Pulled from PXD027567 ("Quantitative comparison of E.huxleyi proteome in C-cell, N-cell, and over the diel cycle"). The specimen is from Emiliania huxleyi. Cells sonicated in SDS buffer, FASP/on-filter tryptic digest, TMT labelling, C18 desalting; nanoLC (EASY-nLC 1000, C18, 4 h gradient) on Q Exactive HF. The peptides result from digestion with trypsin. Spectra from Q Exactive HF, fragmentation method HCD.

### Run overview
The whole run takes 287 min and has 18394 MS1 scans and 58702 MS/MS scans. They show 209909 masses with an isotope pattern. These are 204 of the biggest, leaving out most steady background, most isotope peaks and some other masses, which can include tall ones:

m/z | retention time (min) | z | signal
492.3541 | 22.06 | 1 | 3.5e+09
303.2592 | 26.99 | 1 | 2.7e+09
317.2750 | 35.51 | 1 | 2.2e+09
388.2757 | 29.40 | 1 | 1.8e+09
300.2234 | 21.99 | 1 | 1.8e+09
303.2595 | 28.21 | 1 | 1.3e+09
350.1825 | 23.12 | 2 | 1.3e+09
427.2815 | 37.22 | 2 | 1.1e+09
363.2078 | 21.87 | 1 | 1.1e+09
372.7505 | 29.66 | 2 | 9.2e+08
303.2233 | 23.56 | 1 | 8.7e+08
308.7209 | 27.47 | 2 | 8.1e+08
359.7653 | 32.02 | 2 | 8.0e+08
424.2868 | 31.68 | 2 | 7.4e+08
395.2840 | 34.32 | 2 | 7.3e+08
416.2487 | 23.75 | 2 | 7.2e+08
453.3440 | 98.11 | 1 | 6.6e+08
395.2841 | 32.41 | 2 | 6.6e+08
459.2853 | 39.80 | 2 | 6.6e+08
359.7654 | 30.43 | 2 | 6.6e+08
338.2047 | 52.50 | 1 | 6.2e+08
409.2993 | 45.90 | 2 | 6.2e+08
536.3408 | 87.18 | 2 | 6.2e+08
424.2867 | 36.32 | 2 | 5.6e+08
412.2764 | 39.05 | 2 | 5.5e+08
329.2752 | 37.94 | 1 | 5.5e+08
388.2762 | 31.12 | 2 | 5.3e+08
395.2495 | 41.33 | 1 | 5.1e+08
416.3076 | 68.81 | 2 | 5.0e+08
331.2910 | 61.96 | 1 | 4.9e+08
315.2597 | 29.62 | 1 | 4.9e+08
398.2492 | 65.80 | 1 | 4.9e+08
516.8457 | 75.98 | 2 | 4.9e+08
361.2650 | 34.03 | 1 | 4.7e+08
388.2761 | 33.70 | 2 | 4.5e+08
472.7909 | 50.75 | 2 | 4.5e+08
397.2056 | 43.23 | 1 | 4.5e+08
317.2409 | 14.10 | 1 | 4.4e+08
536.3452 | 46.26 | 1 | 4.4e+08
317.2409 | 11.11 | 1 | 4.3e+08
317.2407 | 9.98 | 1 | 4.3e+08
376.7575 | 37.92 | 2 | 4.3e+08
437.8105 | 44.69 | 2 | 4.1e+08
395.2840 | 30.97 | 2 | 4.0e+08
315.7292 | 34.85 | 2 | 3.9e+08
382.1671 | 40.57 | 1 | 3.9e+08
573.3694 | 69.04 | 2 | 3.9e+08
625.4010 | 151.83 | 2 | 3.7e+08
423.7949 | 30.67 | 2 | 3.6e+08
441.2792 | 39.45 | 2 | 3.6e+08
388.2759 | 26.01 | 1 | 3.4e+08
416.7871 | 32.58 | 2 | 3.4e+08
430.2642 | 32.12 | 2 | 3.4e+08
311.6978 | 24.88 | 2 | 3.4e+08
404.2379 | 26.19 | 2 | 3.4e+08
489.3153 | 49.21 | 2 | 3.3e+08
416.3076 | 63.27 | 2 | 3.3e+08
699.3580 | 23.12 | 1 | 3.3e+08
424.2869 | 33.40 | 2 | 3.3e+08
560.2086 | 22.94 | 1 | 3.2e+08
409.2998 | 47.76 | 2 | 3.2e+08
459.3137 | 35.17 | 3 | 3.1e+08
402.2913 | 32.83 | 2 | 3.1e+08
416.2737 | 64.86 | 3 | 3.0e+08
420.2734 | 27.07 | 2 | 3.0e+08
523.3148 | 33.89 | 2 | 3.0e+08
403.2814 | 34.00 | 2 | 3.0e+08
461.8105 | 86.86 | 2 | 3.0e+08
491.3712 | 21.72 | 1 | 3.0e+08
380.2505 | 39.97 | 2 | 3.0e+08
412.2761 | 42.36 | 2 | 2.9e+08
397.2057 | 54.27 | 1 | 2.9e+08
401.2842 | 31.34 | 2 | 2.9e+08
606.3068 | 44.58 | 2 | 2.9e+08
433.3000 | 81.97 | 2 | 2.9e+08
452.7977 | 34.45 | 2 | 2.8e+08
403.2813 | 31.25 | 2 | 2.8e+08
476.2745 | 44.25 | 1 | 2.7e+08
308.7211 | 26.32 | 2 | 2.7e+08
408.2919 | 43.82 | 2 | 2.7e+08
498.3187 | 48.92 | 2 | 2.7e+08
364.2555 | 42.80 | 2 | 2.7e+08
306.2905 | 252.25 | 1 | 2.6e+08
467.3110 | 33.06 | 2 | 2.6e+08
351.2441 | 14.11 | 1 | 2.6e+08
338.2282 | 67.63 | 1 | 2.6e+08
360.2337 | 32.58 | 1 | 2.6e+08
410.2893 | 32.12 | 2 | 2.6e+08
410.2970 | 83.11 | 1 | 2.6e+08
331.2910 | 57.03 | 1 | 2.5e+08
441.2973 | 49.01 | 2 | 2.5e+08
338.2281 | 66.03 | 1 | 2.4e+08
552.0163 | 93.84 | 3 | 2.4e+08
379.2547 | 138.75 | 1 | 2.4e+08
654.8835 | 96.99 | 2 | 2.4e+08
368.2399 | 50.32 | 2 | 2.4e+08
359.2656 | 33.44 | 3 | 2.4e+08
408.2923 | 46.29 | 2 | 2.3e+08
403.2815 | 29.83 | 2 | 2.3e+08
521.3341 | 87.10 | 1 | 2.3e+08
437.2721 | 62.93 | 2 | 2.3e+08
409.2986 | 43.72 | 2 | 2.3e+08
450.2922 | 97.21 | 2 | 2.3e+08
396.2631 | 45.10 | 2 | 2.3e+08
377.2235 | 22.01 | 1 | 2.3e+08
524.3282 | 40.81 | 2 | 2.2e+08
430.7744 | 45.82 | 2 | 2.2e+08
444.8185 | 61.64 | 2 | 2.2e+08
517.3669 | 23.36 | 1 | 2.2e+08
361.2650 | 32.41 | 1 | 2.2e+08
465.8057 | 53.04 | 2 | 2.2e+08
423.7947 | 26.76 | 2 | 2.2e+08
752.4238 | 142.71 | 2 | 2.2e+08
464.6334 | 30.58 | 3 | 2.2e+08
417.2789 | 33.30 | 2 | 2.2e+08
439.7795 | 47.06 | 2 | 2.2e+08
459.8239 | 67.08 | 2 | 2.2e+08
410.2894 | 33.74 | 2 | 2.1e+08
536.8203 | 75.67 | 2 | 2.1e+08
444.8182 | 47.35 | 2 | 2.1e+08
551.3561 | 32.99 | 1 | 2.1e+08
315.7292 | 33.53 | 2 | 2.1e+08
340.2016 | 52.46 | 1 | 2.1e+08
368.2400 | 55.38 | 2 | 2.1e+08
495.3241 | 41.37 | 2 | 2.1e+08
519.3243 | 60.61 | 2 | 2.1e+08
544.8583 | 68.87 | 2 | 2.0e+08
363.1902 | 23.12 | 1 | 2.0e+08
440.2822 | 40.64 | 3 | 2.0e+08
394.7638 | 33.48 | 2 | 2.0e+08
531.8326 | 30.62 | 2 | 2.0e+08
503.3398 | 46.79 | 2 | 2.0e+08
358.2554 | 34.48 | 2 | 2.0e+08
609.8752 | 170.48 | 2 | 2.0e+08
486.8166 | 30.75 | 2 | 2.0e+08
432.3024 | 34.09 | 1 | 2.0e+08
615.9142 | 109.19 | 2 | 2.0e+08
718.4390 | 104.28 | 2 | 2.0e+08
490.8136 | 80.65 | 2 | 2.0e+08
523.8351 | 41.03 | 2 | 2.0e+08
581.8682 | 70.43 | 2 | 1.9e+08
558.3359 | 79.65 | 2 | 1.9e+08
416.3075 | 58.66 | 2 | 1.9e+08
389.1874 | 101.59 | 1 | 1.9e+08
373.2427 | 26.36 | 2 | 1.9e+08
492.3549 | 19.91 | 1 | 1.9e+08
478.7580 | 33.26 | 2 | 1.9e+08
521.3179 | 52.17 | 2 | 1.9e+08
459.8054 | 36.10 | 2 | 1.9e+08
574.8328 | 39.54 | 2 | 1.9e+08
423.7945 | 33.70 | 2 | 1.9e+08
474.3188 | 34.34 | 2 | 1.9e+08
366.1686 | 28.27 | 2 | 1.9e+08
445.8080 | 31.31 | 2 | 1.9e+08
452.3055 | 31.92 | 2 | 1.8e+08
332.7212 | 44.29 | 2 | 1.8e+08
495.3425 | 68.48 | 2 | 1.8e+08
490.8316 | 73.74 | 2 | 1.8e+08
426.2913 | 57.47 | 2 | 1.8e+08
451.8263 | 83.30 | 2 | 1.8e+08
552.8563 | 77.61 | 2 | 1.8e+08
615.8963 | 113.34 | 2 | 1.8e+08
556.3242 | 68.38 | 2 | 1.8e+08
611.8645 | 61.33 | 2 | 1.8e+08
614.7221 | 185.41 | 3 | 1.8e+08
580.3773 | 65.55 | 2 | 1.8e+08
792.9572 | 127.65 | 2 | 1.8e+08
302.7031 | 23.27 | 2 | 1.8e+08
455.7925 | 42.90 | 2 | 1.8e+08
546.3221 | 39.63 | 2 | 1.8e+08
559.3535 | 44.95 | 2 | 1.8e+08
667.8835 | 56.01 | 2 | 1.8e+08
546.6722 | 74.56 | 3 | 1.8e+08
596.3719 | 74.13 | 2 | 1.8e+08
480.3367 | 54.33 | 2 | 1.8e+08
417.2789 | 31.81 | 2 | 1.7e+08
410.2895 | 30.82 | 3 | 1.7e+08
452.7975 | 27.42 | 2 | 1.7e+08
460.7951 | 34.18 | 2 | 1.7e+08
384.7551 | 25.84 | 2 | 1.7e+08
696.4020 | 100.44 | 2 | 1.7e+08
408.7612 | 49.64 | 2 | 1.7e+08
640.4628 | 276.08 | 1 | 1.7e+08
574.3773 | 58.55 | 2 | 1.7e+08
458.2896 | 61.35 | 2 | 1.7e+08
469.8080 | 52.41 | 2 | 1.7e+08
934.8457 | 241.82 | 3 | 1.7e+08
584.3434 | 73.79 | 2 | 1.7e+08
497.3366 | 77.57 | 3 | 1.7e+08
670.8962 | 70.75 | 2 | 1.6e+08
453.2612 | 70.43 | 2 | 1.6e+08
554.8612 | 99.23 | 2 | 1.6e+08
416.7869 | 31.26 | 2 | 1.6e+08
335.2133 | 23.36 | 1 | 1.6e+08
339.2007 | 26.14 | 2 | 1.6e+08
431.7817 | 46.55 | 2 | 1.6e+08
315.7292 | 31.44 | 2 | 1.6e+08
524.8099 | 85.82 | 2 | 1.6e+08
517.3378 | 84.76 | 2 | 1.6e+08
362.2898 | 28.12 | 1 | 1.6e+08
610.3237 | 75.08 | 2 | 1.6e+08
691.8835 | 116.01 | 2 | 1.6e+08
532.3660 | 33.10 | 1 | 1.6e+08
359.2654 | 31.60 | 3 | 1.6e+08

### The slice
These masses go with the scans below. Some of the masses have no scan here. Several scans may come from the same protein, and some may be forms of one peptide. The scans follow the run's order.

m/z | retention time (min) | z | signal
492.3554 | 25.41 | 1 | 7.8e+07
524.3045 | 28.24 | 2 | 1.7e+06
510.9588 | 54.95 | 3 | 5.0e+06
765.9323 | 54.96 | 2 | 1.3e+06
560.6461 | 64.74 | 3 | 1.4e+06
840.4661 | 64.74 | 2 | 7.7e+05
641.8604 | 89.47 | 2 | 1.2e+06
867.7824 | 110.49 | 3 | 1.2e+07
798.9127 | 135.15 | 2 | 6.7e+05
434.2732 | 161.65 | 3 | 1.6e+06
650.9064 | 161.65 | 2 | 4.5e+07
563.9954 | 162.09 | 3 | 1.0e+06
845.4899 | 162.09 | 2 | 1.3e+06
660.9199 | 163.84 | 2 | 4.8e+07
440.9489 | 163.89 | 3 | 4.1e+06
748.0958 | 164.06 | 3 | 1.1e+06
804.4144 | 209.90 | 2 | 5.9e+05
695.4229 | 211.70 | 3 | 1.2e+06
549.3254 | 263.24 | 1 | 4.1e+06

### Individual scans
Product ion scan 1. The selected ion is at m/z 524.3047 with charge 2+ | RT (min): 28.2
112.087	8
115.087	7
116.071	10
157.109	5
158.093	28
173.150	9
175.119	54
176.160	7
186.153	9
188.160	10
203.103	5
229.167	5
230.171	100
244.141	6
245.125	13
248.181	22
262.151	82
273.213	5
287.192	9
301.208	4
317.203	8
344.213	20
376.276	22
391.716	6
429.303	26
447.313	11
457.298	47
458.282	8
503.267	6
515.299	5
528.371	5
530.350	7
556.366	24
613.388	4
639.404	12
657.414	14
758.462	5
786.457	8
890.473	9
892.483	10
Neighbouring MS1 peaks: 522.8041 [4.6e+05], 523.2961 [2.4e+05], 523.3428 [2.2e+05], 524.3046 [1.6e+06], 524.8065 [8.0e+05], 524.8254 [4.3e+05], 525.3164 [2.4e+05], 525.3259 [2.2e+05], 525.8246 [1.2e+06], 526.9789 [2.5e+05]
Interpretation: (+229.16)-GGIVTESR
Chance of being right: 95%
Could also be: nothing close
Assigned peaks: R-NH3 immonium 112.087; y1-H2O 157.109; y1-NH3 158.093; y1 175.119; intact tag 230.171; y2-H2O 244.141; y2-NH3 245.125; y2 262.151; b1 287.192; b2 344.213; a3 429.303; b3 457.298; precursor-H2O++ 515.299; a4 528.371; b4 556.366; b5-H2O 639.404; b5 657.414; a6 758.462; b6 786.457

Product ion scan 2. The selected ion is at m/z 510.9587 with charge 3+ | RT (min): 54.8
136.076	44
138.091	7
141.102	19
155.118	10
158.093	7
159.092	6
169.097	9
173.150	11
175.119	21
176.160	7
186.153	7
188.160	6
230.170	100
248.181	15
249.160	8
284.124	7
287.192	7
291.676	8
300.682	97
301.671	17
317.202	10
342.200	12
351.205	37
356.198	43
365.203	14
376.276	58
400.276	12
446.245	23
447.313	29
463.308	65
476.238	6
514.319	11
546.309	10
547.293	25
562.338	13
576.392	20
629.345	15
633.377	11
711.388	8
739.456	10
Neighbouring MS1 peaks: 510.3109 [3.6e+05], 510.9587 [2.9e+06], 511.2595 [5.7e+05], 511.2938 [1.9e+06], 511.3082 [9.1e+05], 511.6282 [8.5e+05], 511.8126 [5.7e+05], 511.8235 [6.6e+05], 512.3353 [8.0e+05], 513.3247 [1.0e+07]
Interpretation: (+229.16)-GINDTAPADAK(+229.16)
Chance of being right: 99%
Could also be: nothing close
Assigned peaks: intact tag 230.170; b1 287.192; y1 376.276; b2 400.276; y2 447.313; b3 514.319; y3 562.338; b4 629.345; y4 633.377

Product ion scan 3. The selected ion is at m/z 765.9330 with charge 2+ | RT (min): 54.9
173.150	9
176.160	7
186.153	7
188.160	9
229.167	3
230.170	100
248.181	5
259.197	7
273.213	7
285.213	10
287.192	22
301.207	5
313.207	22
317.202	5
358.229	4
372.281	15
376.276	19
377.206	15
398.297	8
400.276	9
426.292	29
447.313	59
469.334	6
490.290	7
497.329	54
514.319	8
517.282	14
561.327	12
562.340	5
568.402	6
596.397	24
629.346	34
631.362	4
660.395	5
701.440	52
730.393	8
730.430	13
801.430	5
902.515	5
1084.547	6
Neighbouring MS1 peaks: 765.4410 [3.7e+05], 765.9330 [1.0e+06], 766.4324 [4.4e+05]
Same neutral mass as scan 2, at another charge and at about the same time. Recurring here: that scan's b1, b2, b3, b4, y1, y2 and y3.
Interpretation: (+229.16)-GINDTAPADAK(+229.16)
Chance of being right: 99%
Could also be: nothing close
Assigned peaks: intact tag 230.170; a1 259.197; b1 287.192; a2 372.281; y1 376.276; b2 400.276; y2 447.313; b3 514.319; y3 562.340; b4 629.346; b5 730.393; y5 730.430; b6 801.430; y7 902.515; b9 1084.547

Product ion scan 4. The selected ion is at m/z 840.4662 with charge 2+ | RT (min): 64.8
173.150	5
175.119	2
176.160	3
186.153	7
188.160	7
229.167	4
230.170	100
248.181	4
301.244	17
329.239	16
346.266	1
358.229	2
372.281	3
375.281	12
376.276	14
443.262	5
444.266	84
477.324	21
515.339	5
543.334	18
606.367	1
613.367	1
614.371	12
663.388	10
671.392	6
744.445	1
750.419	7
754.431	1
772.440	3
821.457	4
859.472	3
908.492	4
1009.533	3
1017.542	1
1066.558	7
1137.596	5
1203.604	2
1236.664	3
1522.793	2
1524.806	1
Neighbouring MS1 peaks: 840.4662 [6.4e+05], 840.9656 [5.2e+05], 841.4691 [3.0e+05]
Interpretation: (+229.16)-VDVAGTSASGETK(+229.16)
Chance of being right: 99%
Could also be: nothing close
Assigned peaks: intact tag 230.170; a1 301.244; b1 329.239; y1 376.276; b2 444.266; y2 477.324; a3 515.339; b3 543.334; y3 606.367; b4 614.371; y4 663.388; b5 671.392; a6 744.445; y5 750.419; b6-H2O 754.431; b6 772.440; y6 821.457; b7 859.472; y7 908.492; y8 1009.533; b9 1017.542; y9 1066.558; y10 1137.596; b11 1203.604; y11 1236.664

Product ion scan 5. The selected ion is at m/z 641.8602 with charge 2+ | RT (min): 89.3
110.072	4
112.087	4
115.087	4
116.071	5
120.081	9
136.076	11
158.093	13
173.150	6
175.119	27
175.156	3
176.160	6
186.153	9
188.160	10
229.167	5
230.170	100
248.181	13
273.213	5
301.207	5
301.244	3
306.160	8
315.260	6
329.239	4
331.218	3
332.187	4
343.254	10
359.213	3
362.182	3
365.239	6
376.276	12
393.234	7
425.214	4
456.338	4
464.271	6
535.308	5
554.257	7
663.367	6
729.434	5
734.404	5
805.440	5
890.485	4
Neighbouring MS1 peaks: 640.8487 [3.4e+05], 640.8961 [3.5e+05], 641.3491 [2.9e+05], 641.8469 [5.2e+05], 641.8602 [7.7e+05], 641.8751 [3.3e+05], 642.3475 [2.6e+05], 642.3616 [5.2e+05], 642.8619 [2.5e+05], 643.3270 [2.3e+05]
Interpretation: (+229.16)-YAAQAAVFGR
Chance of being right: 99%
Could also be: nothing close
Assigned peaks: R-NH3 immonium 112.087; F immonium 120.081; Y immonium 136.076; y1-NH3 158.093; y1 175.119; intact tag 230.170; y3-NH3 362.182; a1 365.239; b1 393.234; b2 464.271; b3 535.308; b4 663.367; b5 734.404; b6 805.440; y9 890.485

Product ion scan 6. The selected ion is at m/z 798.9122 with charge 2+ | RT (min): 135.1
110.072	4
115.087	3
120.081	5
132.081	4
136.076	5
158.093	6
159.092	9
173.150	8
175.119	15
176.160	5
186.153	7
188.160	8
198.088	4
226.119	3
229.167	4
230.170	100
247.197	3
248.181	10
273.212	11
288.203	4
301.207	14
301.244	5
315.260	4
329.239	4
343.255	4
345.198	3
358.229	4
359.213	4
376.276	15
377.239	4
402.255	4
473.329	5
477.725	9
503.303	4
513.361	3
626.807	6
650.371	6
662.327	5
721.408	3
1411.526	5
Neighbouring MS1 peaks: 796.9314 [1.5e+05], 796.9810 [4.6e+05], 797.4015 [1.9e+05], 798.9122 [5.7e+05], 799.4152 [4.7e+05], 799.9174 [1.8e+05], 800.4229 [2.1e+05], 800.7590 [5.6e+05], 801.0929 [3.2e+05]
Interpretation: (+229.16)-ATTFAQC(+57.02)VGWAR
Chance of being right: 90%
Could also be: nothing close
Assigned peaks: F immonium 120.081; y1-NH3 158.093; W immonium 159.092; y1 175.119; intact tag 230.170; a1 273.212; b1 301.207; b2 402.255; b3 503.303; b4 650.371; b5 721.408

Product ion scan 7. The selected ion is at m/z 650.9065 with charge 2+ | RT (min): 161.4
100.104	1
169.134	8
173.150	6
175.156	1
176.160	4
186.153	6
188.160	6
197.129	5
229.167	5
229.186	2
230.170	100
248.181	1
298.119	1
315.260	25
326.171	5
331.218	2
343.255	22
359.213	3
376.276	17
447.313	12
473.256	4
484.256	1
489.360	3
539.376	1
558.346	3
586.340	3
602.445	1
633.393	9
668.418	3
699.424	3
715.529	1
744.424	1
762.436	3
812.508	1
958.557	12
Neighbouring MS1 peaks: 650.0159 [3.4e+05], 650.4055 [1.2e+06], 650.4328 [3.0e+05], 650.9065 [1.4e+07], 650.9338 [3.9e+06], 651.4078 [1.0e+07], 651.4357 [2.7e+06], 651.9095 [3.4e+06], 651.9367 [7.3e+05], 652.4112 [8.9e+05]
Interpretation: (+229.16)-LPVEWAK(+229.16)
Chance of being right: 99%
Could also be: nothing close
Assigned peaks: intact tag 230.170; a1 315.260; int PVE 326.171; b1 343.255; y1 376.276; y2 447.313; b3 539.376; y3 633.393; b4 668.418; y4-H2O 744.424; y4 762.436; y6 958.557
Probably co-isolated: (+229.16)-ENILILK(+229.16), charge 2, m/z 650.94; its peaks: b2 473.256; y2 489.360; b3 586.340; y3 602.445; b4 699.424; y4 715.529; b5 812.508

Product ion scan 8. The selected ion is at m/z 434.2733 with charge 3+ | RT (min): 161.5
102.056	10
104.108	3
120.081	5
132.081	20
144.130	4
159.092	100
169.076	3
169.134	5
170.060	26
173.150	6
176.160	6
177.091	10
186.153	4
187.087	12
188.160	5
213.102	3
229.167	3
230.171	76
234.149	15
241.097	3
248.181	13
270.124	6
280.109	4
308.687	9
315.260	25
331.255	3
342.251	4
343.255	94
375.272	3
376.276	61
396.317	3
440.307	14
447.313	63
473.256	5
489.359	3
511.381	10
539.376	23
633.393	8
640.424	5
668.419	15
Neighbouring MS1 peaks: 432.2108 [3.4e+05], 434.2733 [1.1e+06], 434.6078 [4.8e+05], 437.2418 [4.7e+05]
The same neutral mass as scan 7, in a different charge state and at about the same time. Recurring here: that scan's b1, b3, b4, y1, y2 and y3.
Interpretation: (+229.16)-LPVEWAK(+229.16)
Chance of being right: 99%
Could also be: nothing close
Assigned peaks: E immonium 102.056; W immonium 159.092; intact tag 230.171; y3-NH3++ 308.687; a1 315.260; b1 343.255; y1 376.276; b2 440.307; y2 447.313; a3 511.381; b3 539.376; y3 633.393; a4 640.424; b4 668.419

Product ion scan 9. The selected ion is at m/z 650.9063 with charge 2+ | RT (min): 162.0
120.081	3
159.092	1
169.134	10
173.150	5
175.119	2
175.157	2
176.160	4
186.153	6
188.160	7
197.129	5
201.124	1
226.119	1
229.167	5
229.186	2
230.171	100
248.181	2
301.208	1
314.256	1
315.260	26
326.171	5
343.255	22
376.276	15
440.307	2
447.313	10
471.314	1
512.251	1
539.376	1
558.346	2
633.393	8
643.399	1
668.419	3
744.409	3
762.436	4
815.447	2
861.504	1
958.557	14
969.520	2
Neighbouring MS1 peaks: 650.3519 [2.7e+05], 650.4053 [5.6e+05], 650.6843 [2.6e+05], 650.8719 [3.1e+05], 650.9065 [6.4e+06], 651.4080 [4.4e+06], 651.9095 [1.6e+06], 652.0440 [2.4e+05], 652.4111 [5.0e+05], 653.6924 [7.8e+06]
Same neutral mass as scan 8, in a different charge state and at about the same time. Shared peaks include scan 8's b1, b2, b3, b4, y1, y2 and y3.
Interpretation: (+229.16)-LPVEWAK(+229.16)
Chance of being right: 99%
Could also be: nothing close
Assigned peaks: W immonium 159.092; intact tag 230.171; a1 315.260; int PVE 326.171; b1 343.255; y1 376.276; b2 440.307; y2 447.313; int PVEW 512.251; b3 539.376; y3 633.393; b4 668.419; y4 762.436; y5 861.504; y6 958.557

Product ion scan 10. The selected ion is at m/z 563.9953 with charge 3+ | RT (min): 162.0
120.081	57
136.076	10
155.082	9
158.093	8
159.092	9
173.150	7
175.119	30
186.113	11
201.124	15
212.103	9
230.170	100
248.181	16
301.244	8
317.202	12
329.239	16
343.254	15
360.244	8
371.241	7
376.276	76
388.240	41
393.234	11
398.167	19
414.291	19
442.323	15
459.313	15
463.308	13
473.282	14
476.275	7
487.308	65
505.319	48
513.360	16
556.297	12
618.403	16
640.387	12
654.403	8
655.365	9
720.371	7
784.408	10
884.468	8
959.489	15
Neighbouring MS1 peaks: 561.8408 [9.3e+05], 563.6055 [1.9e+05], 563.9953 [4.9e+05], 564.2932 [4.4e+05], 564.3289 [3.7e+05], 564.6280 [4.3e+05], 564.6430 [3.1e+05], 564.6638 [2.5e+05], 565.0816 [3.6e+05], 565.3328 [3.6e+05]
Interpretation: (+229.16)-LAVTDDDIIEK(+229.16)
Chance of being right: 95%
Could also be: nothing close
Assigned peaks: intact tag 230.170; b1 343.254; y1 376.276; b2 414.291; y2-H2O 487.308; y2 505.319; b3 513.360; y3 618.403; b7 959.489

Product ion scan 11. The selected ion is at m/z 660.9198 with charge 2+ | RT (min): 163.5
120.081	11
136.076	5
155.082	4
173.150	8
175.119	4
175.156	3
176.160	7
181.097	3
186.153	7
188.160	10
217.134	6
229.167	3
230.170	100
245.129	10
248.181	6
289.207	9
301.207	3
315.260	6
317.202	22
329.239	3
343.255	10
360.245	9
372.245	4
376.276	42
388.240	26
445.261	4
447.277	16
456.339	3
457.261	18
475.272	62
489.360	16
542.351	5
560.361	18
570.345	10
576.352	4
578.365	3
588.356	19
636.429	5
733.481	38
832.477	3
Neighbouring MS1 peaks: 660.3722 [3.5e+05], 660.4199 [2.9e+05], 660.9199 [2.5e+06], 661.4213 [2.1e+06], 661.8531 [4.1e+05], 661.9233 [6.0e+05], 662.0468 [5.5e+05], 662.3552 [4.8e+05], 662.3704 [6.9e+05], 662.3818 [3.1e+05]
Interpretation: (+229.16)-SASIPFLK(+229.16)
Chance of being right: 99%
Could also be: nothing close
Assigned peaks: F immonium 120.081; int PF-CO 217.134; intact tag 230.170; int PF 245.129; a1 289.207; b1 317.202; a2 360.245; y1 376.276; b2 388.240; a3 447.277; b3-H2O 457.261; b3 475.272; y2 489.360; a4 560.361; b4-H2O 570.345; b4 588.356; y3 636.429; y4 733.481; b6 832.477

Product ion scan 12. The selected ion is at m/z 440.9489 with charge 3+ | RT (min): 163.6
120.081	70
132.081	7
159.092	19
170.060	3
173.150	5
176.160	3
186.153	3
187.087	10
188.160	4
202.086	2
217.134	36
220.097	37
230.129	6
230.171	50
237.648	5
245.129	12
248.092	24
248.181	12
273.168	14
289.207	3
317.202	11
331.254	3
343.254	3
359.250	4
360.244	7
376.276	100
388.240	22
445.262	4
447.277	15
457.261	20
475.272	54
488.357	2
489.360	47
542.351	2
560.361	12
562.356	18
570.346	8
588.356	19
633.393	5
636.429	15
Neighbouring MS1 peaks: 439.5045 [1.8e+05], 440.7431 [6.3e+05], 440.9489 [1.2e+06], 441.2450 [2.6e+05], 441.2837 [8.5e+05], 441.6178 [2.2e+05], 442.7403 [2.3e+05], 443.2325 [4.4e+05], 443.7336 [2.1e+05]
The same neutral mass as scan 11, at another charge and at about the same time. Shared peaks include scan 11's b1, b2, b3, b4, y1, y2 and y3.
Interpretation: (+229.16)-SASIPFLK(+229.16)
Chance of being right: 99%
Could also be: nothing close
Assigned peaks: F immonium 120.081; int PF-CO 217.134; intact tag 230.171; int PF 245.129; a1 289.207; b1 317.202; y1-NH3 359.250; a2 360.244; y1 376.276; b2 388.240; a3 447.277; b3-H2O 457.261; b3 475.272; y2 489.360; a4 560.361; b4-H2O 570.346; b4 588.356; y3 636.429

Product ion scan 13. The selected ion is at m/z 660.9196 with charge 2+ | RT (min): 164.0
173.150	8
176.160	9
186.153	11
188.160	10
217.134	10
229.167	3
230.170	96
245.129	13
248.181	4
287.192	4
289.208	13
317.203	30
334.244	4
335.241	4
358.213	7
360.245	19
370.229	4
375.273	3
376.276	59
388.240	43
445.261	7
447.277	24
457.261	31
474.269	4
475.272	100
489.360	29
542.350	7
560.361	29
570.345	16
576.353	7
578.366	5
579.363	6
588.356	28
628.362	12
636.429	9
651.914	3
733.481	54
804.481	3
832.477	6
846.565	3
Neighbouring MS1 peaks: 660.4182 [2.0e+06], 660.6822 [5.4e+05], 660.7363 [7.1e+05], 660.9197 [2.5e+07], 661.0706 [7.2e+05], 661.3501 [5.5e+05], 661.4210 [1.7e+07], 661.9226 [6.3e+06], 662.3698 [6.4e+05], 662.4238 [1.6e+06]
The same neutral mass as scan 12, in a different charge state and at about the same time. The peaks in common include scan 12's b1, b2, b3, b4, y1, y2 and y3.
Interpretation: (+229.16)-SASIPFLK(+229.16)
Chance of being right: 99%
Could also be: nothing close
Assigned peaks: int PF-CO 217.134; intact tag 230.170; int PF 245.129; a1 289.208; b1 317.203; int IPF 358.213; a2 360.245; b2-H2O 370.229; y1 376.276; b2 388.240; a3 447.277; b3-H2O 457.261; b3 475.272; y2 489.360; a4 560.361; b4-H2O 570.345; b4 588.356; y3 636.429; precursor-H2O++ 651.914; y4 733.481; a6 804.481; b6 832.477; y5 846.565

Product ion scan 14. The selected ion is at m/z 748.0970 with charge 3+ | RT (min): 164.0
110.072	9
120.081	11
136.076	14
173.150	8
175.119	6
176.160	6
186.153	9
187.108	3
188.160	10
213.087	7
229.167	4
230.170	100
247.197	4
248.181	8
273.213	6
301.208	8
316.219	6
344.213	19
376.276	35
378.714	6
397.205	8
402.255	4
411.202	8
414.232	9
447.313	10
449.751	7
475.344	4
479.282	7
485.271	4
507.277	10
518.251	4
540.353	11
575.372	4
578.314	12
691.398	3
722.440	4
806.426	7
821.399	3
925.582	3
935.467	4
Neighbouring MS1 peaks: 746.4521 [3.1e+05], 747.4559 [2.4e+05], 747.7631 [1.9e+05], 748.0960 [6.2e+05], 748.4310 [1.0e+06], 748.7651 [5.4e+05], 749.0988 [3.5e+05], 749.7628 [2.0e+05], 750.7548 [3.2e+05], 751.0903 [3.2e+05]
Interpretation: (+229.16)-NYAIDEIDK(+229.16)FQAK(+229.16)
Chance of being right: 99%
Could also be: nothing close
Assigned peaks: F immonium 120.081; Y immonium 136.076; intact tag 230.170; a1 316.219; b1 344.213; y1 376.276; y2 447.313; a2 479.282; b2 507.277; y5++ 540.353; y3 575.372; b3 578.314; b4 691.398; y4 722.440; b5 806.426; b6 935.467

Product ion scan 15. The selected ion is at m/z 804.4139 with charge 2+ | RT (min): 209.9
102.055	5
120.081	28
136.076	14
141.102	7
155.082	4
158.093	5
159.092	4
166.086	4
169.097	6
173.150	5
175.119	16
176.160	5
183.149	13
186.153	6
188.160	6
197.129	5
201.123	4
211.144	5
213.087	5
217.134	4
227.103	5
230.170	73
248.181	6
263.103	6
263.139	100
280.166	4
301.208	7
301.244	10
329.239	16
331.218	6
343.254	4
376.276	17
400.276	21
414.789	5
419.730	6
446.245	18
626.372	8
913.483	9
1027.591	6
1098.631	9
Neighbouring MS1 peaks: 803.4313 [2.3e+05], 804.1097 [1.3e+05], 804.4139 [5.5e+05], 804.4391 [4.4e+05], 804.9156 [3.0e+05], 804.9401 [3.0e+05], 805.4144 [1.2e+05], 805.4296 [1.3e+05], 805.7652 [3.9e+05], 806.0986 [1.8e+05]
Interpretation: (+229.16)-VAPETEGVFDAPF
Chance of being right: 99%
Could also be: nothing close
Assigned peaks: E immonium 102.055; F immonium 120.081; int AP-CO 141.102; y1 166.086; int AP 169.097; int PE 227.103; intact tag 230.170; int FD 263.103; y2 263.139; a1 301.244; b1 329.239; b2 400.276; b4 626.372; b7 913.483

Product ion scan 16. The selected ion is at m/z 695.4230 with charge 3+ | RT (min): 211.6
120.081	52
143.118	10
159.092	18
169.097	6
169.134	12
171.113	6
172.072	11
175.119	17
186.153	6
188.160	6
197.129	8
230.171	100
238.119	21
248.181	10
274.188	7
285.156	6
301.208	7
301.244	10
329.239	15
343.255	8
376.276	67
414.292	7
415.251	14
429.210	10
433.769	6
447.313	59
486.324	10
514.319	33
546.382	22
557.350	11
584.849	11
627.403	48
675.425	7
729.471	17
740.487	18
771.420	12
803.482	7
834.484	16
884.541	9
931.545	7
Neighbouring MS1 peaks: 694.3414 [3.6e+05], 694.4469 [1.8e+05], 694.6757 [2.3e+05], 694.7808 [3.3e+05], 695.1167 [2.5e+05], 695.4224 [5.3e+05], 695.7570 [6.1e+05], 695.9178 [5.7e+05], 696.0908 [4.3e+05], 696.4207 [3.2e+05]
Interpretation: (+229.16)-ANVLISGLNGLGAEVAK(+229.16)
Chance of being right: 99%
Could also be: nothing close
Assigned peaks: int GL-CO 143.118; int GL 171.113; int NG 172.072; intact tag 230.171; int GLN 285.156; b1 301.208; y1 376.276; b2 415.251; y2 447.313; a3 486.324; b3 514.319; y3 546.382; b4 627.403; y4 675.425; b5 740.487; y6 803.482; b7 884.541

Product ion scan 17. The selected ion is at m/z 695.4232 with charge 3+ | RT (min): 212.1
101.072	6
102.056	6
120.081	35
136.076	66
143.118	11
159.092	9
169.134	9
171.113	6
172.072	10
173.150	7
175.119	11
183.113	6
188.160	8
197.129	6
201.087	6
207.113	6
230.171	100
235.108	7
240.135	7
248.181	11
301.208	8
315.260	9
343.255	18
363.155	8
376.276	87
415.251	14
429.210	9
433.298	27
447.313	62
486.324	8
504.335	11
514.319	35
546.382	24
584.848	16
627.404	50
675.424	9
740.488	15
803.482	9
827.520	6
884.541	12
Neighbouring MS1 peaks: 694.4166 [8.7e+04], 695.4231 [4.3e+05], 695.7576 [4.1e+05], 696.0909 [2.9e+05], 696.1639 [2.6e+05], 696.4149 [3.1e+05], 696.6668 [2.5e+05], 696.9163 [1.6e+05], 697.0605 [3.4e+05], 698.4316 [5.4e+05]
The same precursor as scan 16. The peaks in common include scan 16's b4, b5, b7, y1, y2, y3, y4 and y6.
Interpretation: (+229.16)-ANVLISGLNGLGAEVAK(+229.16)
Chance of being right: 99%
Could also be: nothing close
Assigned peaks: E immonium 102.056; int GL-CO 143.118; int GL 171.113; int NG 172.072; int AE 201.087; intact tag 230.171; b1 301.208; y1 376.276; b2 415.251; y2 447.313; a3 486.324; b3 514.319; y3 546.382; b4 627.404; y4 675.424; b5 740.488; y6 803.482; b6 827.520; b7 884.541

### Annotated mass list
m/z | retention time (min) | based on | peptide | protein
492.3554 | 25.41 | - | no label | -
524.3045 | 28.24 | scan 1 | (+229.16)-GGIVTESR | Ubiquitin-activating enzyme E1 C-terminal domain-containing protein (R1E3F1)
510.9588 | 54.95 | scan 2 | (+229.16)-GINDTAPADAK(+229.16) | Ubiquitin-activating enzyme E1 C-terminal domain-containing protein (R1E3F1)
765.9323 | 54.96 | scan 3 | (+229.16)-GINDTAPADAK(+229.16) | Ubiquitin-activating enzyme E1 C-terminal domain-containing protein (R1E3F1)
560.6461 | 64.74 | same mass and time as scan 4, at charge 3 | (+229.16)-VDVAGTSASGETK(+229.16) | Ubiquitin-activating enzyme E1 C-terminal domain-containing protein (R1E3F1)
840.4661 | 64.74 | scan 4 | (+229.16)-VDVAGTSASGETK(+229.16) | Ubiquitin-activating enzyme E1 C-terminal domain-containing protein (R1E3F1)
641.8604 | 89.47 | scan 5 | (+229.16)-YAAQAAVFGR | Ubiquitin-activating enzyme E1 C-terminal domain-containing protein (R1E3F1)
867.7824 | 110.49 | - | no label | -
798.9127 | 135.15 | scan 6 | (+229.16)-ATTFAQC(+57.02)VGWAR | Ubiquitin-activating enzyme E1 C-terminal domain-containing protein (R1E3F1)
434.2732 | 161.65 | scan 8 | (+229.16)-LPVEWAK(+229.16) | a variant or close relative of Light harvesting protein (A0A6V2SE28)
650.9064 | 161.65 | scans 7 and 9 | (+229.16)-LPVEWAK(+229.16) | a variant or close relative of Light harvesting protein (A0A6V2SE28)
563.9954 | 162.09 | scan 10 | (+229.16)-LAVTDDDIIEK(+229.16) | Ubiquitin-activating enzyme E1 C-terminal domain-containing protein (R1E3F1)
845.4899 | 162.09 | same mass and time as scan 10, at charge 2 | (+229.16)-LAVTDDDIIEK(+229.16) | Ubiquitin-activating enzyme E1 C-terminal domain-containing protein (R1E3F1)
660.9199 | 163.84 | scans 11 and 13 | (+229.16)-SASIPFLK(+229.16) | Light harvesting protein (A0A6V2SE28)
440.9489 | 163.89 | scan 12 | (+229.16)-SASIPFLK(+229.16) | Light harvesting protein (A0A6V2SE28)
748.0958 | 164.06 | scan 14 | (+229.16)-NYAIDEIDK(+229.16)FQAK(+229.16) | Ubiquitin-activating enzyme E1 C-terminal domain-containing protein (R1E3F1)
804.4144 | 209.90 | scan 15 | (+229.16)-VAPETEGVFDAPF | Ubiquitin-activating enzyme E1 C-terminal domain-containing protein (R1E3F1)
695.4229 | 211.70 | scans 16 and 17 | (+229.16)-ANVLISGLNGLGAEVAK(+229.16) | Ubiquitin-activating enzyme E1 C-terminal domain-containing protein (R1E3F1)
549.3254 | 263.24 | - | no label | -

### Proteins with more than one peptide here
- Scans 1, 2, 3, 4, 5, 6, 10, 14, 15, 16 and 17: 9 peptides of Ubiquitin-activating enzyme E1 C-terminal domain-containing protein (EMIHUDRAFT_425780, R1E3F1). These scans cover residues 30-46, 183-195, 260-267, 341-351, 433-442, 482-492, 540-552, 675-686 and 855-867 of its 1055 residues.
- Scans 7, 8, 9, 11, 12 and 13: 2 peptides of Light harvesting protein (EHUX00137_LOCUS22403, A0A6V2SE28) or of its close relatives.